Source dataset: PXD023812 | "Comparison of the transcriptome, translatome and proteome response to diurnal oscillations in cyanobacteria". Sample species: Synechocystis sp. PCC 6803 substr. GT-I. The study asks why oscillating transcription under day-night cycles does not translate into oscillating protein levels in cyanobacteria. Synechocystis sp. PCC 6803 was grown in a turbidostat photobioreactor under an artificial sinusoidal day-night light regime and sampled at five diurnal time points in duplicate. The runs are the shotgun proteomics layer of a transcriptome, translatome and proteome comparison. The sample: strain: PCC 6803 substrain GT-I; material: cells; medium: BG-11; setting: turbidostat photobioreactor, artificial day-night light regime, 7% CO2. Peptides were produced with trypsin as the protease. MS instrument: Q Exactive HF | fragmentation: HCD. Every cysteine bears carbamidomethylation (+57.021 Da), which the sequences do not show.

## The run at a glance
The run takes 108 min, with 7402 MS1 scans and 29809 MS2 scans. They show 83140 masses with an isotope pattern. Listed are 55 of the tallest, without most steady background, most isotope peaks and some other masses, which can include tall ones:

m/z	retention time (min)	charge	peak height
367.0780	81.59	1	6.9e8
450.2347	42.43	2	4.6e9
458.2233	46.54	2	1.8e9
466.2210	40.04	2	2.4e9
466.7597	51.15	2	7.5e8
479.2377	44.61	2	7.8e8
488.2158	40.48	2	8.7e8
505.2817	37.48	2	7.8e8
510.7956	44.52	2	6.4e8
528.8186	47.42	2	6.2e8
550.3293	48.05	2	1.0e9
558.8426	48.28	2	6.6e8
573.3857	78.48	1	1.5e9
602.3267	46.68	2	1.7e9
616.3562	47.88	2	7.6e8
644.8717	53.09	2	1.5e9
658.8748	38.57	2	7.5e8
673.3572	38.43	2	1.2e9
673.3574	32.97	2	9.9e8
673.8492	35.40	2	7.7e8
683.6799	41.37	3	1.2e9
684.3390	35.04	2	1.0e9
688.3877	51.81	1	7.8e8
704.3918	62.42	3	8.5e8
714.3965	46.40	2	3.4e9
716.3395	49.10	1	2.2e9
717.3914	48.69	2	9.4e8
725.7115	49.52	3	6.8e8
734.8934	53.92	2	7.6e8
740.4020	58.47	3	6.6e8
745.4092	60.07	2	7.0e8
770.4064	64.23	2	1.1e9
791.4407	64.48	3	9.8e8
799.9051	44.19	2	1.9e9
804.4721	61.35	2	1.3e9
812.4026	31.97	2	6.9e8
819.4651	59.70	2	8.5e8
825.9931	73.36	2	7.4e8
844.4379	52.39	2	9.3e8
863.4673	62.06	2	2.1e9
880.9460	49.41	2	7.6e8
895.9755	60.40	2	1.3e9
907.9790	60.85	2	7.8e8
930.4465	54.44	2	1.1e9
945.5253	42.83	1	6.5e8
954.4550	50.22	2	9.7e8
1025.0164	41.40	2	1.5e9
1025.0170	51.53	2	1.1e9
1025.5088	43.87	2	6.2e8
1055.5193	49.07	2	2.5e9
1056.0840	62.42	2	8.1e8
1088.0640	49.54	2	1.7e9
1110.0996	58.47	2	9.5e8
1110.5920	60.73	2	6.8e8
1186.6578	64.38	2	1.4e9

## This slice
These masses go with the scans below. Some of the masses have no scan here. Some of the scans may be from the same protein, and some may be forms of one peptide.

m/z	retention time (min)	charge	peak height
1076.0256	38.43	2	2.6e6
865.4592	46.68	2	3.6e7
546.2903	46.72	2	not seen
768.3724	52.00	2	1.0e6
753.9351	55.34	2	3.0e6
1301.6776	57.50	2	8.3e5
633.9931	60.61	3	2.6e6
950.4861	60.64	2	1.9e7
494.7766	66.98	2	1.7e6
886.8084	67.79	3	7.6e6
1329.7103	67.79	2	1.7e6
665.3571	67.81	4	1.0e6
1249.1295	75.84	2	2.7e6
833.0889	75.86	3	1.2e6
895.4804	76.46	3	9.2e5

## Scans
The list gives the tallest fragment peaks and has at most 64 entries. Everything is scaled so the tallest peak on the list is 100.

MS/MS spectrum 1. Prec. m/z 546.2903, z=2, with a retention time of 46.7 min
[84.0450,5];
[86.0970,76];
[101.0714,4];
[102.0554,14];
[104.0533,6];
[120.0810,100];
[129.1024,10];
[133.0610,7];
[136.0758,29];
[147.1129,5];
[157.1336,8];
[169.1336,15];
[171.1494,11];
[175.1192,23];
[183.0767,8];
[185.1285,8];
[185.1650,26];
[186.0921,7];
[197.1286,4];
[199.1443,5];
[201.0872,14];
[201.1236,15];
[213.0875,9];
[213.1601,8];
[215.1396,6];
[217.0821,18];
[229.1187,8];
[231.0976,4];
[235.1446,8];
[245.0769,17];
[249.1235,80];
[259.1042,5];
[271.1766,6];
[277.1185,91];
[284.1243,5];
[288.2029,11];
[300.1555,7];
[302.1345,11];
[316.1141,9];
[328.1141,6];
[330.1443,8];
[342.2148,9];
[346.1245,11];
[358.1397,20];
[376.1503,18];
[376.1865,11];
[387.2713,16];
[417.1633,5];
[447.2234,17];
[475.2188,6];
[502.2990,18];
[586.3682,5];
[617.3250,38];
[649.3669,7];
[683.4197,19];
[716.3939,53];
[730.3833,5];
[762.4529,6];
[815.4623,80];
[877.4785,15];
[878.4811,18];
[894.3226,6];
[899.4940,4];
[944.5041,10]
Fragment matches: y1 = 175.12; y2 = 288.20; y3 = 387.27; y4 = 502.30; y5 = 617.33; y6 = 716.39; y7 = 815.46; y8 = 944.50; b2 = 277.12; b3 = 376.19; y2-NH3 = 271.18; b2-H2O = 259.10; a2 = 249.12; internal VV-CO = 171.15; internal VL-CO = 185.17; internal VV = 199.14; internal EV-CO = 201.12; internal VL = 213.16; internal EV = 229.12; imm. E-H2O = 84.05; imm. L/I = 86.10; imm. E = 102.06; imm. F = 120.08
Best match: FEVVDDVLR (99%)

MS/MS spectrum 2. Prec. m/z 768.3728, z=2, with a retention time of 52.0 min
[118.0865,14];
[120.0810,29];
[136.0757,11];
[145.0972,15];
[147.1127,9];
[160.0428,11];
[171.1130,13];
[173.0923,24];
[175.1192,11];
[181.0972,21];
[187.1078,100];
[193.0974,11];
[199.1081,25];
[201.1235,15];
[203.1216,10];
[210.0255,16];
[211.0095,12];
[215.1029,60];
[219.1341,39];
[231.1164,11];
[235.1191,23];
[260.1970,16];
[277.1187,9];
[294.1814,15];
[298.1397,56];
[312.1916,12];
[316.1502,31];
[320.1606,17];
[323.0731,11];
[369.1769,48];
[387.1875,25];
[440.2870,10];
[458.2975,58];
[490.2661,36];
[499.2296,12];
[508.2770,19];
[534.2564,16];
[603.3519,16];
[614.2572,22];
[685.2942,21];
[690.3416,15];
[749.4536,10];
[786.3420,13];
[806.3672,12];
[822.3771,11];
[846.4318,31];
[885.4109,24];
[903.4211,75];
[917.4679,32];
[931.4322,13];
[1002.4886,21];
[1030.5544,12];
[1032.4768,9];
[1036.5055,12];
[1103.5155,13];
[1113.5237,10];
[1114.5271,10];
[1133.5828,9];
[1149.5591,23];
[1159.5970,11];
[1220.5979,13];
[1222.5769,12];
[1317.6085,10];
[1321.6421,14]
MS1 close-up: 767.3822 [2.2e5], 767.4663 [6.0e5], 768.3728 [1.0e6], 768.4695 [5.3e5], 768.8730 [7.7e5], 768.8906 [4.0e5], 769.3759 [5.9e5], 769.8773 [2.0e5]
Fragment matches: y1 = 118.09; y2 = 219.13; y7 = 806.37; y8 = 903.42; y9 = 1002.49; y10 = 1149.56; y11 = 1220.60; y12 = 1321.64; b2 = 215.10; b3 = 316.15; b4 = 387.19; b5 = 534.26; b12 = 1317.61; y2-H2O = 201.12; y8-H2O = 885.41; b3-H2O = 298.14; b4-H2O = 369.18; a2 = 187.11; internal TA-CO = 145.10; internal TA = 173.09; internal PH = 235.12; internal TAF = 320.16; internal PHTY = 499.23; internal PHTYD = 614.26; internal PHTYDA = 685.29; imm. F = 120.08; imm. Y = 136.08
Best match: DVTAFVPHTYDATV (99%)

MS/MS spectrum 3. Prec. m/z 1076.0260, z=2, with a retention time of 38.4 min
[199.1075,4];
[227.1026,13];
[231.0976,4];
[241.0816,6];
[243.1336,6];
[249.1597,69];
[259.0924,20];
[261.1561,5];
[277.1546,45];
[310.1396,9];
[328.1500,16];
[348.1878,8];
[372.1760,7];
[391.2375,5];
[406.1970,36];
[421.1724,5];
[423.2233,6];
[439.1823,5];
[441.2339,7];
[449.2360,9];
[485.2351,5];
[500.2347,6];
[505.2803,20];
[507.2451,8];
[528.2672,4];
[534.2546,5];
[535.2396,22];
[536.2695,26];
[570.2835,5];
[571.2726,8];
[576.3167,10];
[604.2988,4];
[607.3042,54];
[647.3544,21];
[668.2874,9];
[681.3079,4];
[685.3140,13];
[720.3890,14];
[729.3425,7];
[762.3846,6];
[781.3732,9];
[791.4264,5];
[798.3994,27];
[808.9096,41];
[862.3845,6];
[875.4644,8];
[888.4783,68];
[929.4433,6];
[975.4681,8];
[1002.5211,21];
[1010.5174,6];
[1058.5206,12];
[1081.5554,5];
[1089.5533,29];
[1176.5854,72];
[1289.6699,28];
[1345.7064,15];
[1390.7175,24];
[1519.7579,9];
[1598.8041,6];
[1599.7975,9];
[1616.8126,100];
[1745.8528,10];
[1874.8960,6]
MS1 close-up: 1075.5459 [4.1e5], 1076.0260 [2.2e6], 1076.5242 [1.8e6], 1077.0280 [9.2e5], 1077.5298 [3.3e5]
Fragment matches: y2 = 261.16; y3 = 348.19; y4 = 449.24; y5 = 536.27; y6 = 607.30; y7 = 720.39; y8 = 791.43; y9 = 888.48; y10 = 1002.52; y11 = 1089.55; y12 = 1176.59; y13 = 1289.67; y14 = 1390.72; y15 = 1519.76; y16 = 1616.81; y16++ = 808.91; y17 = 1745.85; y18 = 1874.90; b2 = 277.15; b3 = 406.20; b4 = 535.24; b7 = 862.38; b8 = 975.47; y16-H2O = 1598.80; y16-NH3 = 1599.80; y18-NH3++ = 929.44; a2 = 249.16; a4 = 507.25; internal EP-CO = 199.11; internal EP = 227.10; internal ET = 231.10; internal EE-H2O = 241.08; internal IE = 243.13; internal EE = 259.09; internal PET-H2O = 310.14; internal PET = 328.15; internal IEE = 372.18; internal PETL = 441.23; internal PETLS = 528.27
Best match: YIEEPETLSSNPAIASTSNK (99%)

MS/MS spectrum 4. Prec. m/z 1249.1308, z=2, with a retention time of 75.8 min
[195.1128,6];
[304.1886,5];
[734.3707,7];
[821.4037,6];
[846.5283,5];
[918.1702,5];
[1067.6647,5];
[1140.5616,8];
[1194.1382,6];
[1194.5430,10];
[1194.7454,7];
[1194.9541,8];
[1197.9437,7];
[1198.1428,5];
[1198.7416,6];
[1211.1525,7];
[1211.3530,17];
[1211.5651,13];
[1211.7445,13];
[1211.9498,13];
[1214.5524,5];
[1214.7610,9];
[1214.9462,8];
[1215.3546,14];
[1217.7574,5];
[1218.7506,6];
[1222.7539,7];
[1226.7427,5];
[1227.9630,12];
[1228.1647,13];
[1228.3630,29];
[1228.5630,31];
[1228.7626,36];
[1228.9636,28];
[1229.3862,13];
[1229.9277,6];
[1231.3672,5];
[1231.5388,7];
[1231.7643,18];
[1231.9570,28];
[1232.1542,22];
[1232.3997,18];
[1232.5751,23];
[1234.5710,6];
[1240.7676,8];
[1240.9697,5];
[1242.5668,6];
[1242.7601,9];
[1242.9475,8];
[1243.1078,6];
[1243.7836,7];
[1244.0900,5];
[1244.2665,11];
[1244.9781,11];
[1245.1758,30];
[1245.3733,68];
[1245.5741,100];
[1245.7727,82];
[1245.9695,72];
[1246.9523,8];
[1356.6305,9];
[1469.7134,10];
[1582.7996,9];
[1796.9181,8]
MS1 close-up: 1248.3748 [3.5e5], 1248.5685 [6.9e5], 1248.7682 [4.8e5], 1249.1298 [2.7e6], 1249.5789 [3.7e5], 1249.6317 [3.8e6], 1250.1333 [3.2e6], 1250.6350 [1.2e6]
Fragment matches: y6 = 734.37; y7 = 821.40; y10 = 1140.56; y12 = 1356.63; y13 = 1469.71; y14 = 1582.80; y16 = 1796.92
Best match: QGLMDGVTLLLTDGVYSPDFVEK (90%)

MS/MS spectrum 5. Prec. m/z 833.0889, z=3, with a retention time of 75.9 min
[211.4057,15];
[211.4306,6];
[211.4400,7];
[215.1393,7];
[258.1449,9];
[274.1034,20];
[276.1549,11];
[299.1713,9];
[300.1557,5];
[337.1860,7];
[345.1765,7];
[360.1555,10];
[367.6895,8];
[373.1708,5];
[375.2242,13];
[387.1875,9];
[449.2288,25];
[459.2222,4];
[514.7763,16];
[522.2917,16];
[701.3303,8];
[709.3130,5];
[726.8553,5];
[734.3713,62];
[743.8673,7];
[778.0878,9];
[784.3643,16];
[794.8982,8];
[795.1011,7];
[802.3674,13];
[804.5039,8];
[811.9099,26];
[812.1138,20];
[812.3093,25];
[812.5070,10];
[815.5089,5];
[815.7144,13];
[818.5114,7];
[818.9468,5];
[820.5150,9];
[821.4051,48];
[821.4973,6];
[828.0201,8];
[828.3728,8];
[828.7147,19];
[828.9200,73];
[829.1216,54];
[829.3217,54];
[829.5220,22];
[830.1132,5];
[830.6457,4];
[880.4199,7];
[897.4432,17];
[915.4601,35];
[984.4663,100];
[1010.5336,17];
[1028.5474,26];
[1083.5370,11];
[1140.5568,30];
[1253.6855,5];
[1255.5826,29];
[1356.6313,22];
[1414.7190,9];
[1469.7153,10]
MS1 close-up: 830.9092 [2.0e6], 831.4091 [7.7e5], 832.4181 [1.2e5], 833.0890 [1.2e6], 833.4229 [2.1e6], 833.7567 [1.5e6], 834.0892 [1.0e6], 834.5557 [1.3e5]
Same neutral mass as scan 4, at another charge and at about the same time. Shared peaks include scan 4's y6, y7, y10, y12 and y13.
Fragment matches: y2 = 276.15; y3 = 375.22; y4 = 522.29; y6 = 734.37; y6++ = 367.69; y7 = 821.41; y8 = 984.47; y9 = 1083.54; y10 = 1140.56; y11 = 1255.58; y12 = 1356.63; y13 = 1469.72; b3 = 299.17; b7 = 701.33; b9 = 915.46; b10 = 1028.55; b14 = 1414.72; y2-H2O = 258.14; y13-NH3++ = 726.86; b8-H2O = 784.36; b9-H2O = 897.44; b10-H2O = 1010.53; internal TL = 215.14; internal TDG = 274.10; internal PDF = 360.16; internal DGVT = 373.17; internal LTDG = 387.19; internal PDFV = 459.22
Best match: QGLMDGVTLLLTDGVYSPDFVEK (99%)

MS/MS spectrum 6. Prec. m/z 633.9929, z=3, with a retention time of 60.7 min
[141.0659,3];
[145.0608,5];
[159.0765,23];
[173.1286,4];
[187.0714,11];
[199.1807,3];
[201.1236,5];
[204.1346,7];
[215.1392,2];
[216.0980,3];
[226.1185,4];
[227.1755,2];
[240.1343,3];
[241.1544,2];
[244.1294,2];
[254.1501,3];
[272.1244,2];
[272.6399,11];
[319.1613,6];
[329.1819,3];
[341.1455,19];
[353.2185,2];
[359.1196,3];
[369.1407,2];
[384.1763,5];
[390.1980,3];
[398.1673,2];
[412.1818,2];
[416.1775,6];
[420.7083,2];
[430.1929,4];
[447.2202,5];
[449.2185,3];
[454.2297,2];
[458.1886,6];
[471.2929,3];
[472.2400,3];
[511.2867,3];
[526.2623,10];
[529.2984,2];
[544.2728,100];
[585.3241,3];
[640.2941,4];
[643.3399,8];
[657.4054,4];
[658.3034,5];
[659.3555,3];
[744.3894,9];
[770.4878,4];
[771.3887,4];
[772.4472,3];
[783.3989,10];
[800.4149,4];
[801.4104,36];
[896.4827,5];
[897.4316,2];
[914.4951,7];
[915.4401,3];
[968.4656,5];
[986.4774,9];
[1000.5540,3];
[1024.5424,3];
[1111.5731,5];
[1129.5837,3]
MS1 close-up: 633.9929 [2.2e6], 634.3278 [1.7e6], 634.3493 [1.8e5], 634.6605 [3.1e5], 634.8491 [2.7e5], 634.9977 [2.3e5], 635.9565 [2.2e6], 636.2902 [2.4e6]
Fragment matches: y2 = 204.13; y3 = 319.16; y4 = 390.20; y5 = 447.22; y6 = 544.27; y6++ = 272.64; y7 = 643.34; y8 = 744.39; y9 = 801.41; y10 = 914.50; y13 = 1129.58; b2 = 187.07; b4 = 359.12; b5 = 458.19; b7 = 658.30; b8 = 771.39; b10 = 915.44; b11 = 986.48; y5-NH3 = 430.19; y6-H2O = 526.26; y9-H2O = 783.40; y10-H2O = 896.48; y12-H2O = 1024.54; y13-H2O = 1111.57; b7-H2O = 640.29; b10-H2O = 897.43; b11-H2O = 968.47; a2 = 159.08; internal SG = 145.06; internal SL-CO = 173.13; internal LL-CO = 199.18; internal SL = 201.12; internal SGA = 216.10; internal PGA = 226.12; internal LL = 227.18; internal GVS = 244.13; internal VPG = 254.15; internal N[Deamidated]GV = 272.12; internal LSGA = 329.18; internal PGAD = 341.15; internal PGADG = 398.17
Best match: DAN[Deamidated]GVSLLSGALGTVPGADGK (95%)

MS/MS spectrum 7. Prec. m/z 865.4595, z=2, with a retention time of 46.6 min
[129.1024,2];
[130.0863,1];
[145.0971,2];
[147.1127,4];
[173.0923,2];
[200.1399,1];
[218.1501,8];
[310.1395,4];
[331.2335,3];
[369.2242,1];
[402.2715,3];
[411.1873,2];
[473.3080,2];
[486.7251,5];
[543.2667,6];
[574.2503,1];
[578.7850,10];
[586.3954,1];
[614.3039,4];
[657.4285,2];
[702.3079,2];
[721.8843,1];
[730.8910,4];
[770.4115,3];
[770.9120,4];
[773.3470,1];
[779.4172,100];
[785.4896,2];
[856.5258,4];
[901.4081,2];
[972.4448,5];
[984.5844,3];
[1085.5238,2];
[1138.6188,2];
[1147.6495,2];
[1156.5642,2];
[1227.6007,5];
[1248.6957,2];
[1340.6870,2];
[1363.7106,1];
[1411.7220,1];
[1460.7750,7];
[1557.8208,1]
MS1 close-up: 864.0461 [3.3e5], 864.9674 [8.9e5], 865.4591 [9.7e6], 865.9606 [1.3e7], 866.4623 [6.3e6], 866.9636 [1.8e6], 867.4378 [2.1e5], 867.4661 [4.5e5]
Fragment matches: y1 = 147.11; y2 = 218.15; y3 = 331.23; y4 = 402.27; y5 = 473.31; y6 = 586.40; y7 = 657.43; y8 = 785.49; y9 = 856.53; y10 = 984.58; y11 = 1147.65; y12 = 1248.70; y13 = 1363.71; y14 = 1460.78; y14++ = 730.89; y15 = 1557.82; y15++ = 779.42; b2 = 173.09; y1-H2O = 129.10; y1-NH3 = 130.09; y2-H2O = 200.14; y14-H2O++ = 721.88; y15-H2O++ = 770.41; y15-NH3++ = 770.91; a2 = 145.10; internal PPD = 310.14; internal PPDT = 411.19; internal PPDTY = 574.25; internal PPDTYQ = 702.31
Best match: TAPPDTYQAQALAALAK (99%)

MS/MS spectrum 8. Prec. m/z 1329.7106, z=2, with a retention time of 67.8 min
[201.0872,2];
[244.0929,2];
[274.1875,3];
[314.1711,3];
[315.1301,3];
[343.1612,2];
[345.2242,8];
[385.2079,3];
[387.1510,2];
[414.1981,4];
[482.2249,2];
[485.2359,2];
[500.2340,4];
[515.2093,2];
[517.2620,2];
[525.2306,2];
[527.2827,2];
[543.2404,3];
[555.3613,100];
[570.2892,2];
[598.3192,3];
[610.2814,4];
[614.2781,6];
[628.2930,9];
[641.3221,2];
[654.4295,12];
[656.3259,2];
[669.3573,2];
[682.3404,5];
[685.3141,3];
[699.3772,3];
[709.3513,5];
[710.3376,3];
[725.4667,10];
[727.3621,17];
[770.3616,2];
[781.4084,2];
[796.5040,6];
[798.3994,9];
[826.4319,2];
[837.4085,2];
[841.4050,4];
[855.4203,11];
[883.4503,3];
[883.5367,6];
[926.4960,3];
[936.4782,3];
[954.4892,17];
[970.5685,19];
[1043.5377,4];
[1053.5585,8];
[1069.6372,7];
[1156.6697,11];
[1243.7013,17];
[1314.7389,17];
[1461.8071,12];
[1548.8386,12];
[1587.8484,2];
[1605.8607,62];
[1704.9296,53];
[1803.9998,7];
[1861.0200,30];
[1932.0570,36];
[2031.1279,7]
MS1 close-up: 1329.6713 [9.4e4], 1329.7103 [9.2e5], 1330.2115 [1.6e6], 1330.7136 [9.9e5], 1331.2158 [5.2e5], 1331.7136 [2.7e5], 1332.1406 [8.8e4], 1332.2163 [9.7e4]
Fragment matches: y2 = 274.19; y3 = 345.22; y5 = 555.36; y6 = 654.43; y7 = 725.47; y8 = 796.50; y9 = 883.54; y10 = 970.57; y11 = 1069.64; y12 = 1156.67; y13 = 1243.70; y14 = 1314.74; y15 = 1461.81; y16 = 1548.84; y17 = 1605.86; y18 = 1704.93; y19 = 1804.00; y20 = 1861.02; y21 = 1932.06; y22 = 2031.13; b3 = 314.17; b4 = 385.21; b5 = 500.23; b6 = 628.29; b7 = 727.36; b8 = 798.40; b9 = 855.42; b10 = 954.49; b11 = 1053.56; y17-H2O = 1587.85; b5-H2O = 482.22; b6-H2O = 610.28; b7-H2O = 709.35; b7-NH3 = 710.34; b9-H2O = 837.41; b10-H2O = 936.48; a10 = 926.50; internal AE = 201.09; internal DQ = 244.09; internal ADQ = 315.13; internal DQV = 343.16; internal AEAD = 387.15; internal ADQV = 414.20
Best match: LAEADQVAGVVGSFASSVSSAAVPIAVR (99%)

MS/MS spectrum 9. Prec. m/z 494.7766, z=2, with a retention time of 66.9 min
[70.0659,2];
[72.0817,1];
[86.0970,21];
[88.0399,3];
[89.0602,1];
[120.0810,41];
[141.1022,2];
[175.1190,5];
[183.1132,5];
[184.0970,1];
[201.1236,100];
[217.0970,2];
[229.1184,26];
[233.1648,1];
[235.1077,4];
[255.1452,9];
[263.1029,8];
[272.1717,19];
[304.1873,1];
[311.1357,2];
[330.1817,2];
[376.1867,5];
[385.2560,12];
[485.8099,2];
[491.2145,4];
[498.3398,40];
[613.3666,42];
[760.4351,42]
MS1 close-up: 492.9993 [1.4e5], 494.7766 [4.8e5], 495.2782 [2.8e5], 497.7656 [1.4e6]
Fragment matches: y1 = 175.12; y2 = 272.17; y3 = 385.26; y4 = 498.34; y5 = 613.37; y6 = 760.44; b2 = 229.12; b3 = 376.19; b4 = 491.21; y2-NH3 = 255.15; a1 = 88.04; a2 = 201.12; internal FD-CO = 235.11; internal FD = 263.10; imm. P = 70.07; imm. L/I = 86.10; imm. F = 120.08
Best match: DLFDLLPR (99%)

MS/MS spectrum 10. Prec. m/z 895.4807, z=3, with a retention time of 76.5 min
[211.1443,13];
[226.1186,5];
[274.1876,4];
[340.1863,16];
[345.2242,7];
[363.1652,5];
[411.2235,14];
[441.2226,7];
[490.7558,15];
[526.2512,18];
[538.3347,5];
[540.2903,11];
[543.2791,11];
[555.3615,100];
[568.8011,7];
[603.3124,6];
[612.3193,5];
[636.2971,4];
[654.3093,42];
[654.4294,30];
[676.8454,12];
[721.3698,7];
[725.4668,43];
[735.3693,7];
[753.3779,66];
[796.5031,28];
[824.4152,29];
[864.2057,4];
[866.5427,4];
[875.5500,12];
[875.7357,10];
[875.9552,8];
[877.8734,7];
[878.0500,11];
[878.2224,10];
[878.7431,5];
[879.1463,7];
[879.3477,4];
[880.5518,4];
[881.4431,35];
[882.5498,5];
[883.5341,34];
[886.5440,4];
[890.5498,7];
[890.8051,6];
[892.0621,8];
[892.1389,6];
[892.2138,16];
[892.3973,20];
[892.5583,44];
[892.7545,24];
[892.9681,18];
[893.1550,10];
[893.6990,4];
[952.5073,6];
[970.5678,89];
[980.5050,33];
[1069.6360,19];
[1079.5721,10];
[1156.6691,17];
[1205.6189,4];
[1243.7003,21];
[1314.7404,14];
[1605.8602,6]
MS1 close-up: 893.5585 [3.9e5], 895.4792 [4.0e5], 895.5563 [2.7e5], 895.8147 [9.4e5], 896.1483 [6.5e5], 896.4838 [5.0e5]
Against scan 8, this peptide measures about 26.01 Da heavier. Shared peaks include that scan's y8, y9, y10, y11, y12, y13, y14 and y17. Shifted by that mass: scan 8's b3 to 340.19, b4 to 411.22, b5 to 526.25, b6 to 654.31, b7 to 753.38.
Fragment matches: y2 = 274.19; y3 = 345.22; y5 = 555.36; y6 = 654.43; y7 = 725.47; y8 = 796.50; y9 = 883.53; y10 = 970.57; y11 = 1069.64; y12 = 1156.67; y13 = 1243.70; y14 = 1314.74; y17 = 1605.86; b2 = 211.14; b3 = 340.19; b4 = 411.22; b5 = 526.25; b6 = 654.31; b7 = 753.38; b8 = 824.42; b9 = 881.44; b10 = 980.51; b11 = 1079.57; y5-NH3 = 538.33; b6-H2O = 636.30; b7-H2O = 735.37; b13-H2O = 1205.62; a10 = 952.51; internal GSFA = 363.17
Best match: [Delta:H(2)C(2)]-LAEADQVAGVVGSFASSVSSAAVPIAVR (90%)

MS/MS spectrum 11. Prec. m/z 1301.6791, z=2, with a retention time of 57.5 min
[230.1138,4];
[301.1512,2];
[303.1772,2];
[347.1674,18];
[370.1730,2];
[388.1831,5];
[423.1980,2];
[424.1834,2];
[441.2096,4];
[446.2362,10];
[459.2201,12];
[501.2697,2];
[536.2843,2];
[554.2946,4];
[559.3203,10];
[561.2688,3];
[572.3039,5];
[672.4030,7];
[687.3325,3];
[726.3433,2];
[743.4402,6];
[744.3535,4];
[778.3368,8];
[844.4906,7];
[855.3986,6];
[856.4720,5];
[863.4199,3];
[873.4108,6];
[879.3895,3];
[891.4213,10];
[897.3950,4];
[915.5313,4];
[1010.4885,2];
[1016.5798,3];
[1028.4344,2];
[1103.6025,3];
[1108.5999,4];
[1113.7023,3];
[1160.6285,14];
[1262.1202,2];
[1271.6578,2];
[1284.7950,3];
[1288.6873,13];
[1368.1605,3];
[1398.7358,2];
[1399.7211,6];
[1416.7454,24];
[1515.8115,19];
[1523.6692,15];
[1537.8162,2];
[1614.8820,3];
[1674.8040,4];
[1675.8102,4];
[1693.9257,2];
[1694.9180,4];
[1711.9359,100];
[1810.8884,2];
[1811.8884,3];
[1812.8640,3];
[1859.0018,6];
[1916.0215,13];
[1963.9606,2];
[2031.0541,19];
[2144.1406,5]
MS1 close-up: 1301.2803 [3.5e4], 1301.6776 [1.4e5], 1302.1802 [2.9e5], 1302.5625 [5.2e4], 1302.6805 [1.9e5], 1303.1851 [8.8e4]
Fragment matches: y3 = 347.17; y4 = 446.24; y5 = 559.32; y6 = 672.40; y7 = 743.44; y8 = 844.49; y9 = 915.53; y10 = 1016.58; y11 = 1103.60; y12 = 1160.63; y13 = 1288.69; y14 = 1416.75; y15 = 1515.81; y16 = 1614.88; y17 = 1711.94; y17++ = 856.47; y18 = 1859.00; y19 = 1916.02; y20 = 2031.05; y21 = 2144.14; b4 = 388.18; b5 = 459.22; b6 = 572.30; b7 = 687.33; b8 = 744.35; b9 = 891.42; y13-NH3 = 1271.66; y14-H2O = 1398.74; y14-NH3 = 1399.72; y17-H2O = 1693.93; y17-NH3 = 1694.92; b4-H2O = 370.17; b5-H2O = 441.21; b6-H2O = 554.29; b8-H2O = 726.34; b9-H2O = 873.41; internal TQ = 230.11; internal TQA = 301.15
Best match: ASTQAIDGFPVVQQGSTATALLVGDR (99%)

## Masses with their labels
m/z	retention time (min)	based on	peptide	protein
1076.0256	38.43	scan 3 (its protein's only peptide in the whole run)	YIEEPETLSSNPAIASTSNK	Slr1339 protein (P74075) (rests on one peptide)
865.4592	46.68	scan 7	TAPPDTYQAQALAALAK	natB
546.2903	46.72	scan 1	FEVVDDVLR	slr1796
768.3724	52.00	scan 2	DVTAFVPHTYDATV	natB
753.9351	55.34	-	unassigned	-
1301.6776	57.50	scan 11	ASTQAIDGFPVVQQGSTATALLVGDR	Slr0695 protein (P72967)
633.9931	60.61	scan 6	DAN[Deamidated]GVSLLSGALGTVPGADGK	natB
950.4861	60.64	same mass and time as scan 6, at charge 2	DAN[Deamidated]GVSLLSGALGTVPGADGK	natB
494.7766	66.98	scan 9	DLFDLLPR	slr1796
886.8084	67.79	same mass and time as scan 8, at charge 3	LAEADQVAGVVGSFASSVSSAAVPIAVR	natB
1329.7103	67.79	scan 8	LAEADQVAGVVGSFASSVSSAAVPIAVR	natB
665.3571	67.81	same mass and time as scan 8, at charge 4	LAEADQVAGVVGSFASSVSSAAVPIAVR	natB
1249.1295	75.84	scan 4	QGLMDGVTLLLTDGVYSPDFVEK	natB
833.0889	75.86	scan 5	QGLMDGVTLLLTDGVYSPDFVEK	natB
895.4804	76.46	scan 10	[Delta:H(2)C(2)]-LAEADQVAGVVGSFASSVSSAAVPIAVR	natB

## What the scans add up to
- Scans 1 and 9: 2 peptides of Thylakoid membrane protein slr1796 (slr1796, P72804). These scans cover residues 165-181 of its 201 residues.
- Scans 2, 4, 5, 6, 7, 8 and 10: 5 peptides of Periplasmic binding protein of ABC transporter for natural amino acids (natB, Q55387). These scans cover residues 127-154, 185-201, 286-308, 312-332 and 349-362 of its 454 residues.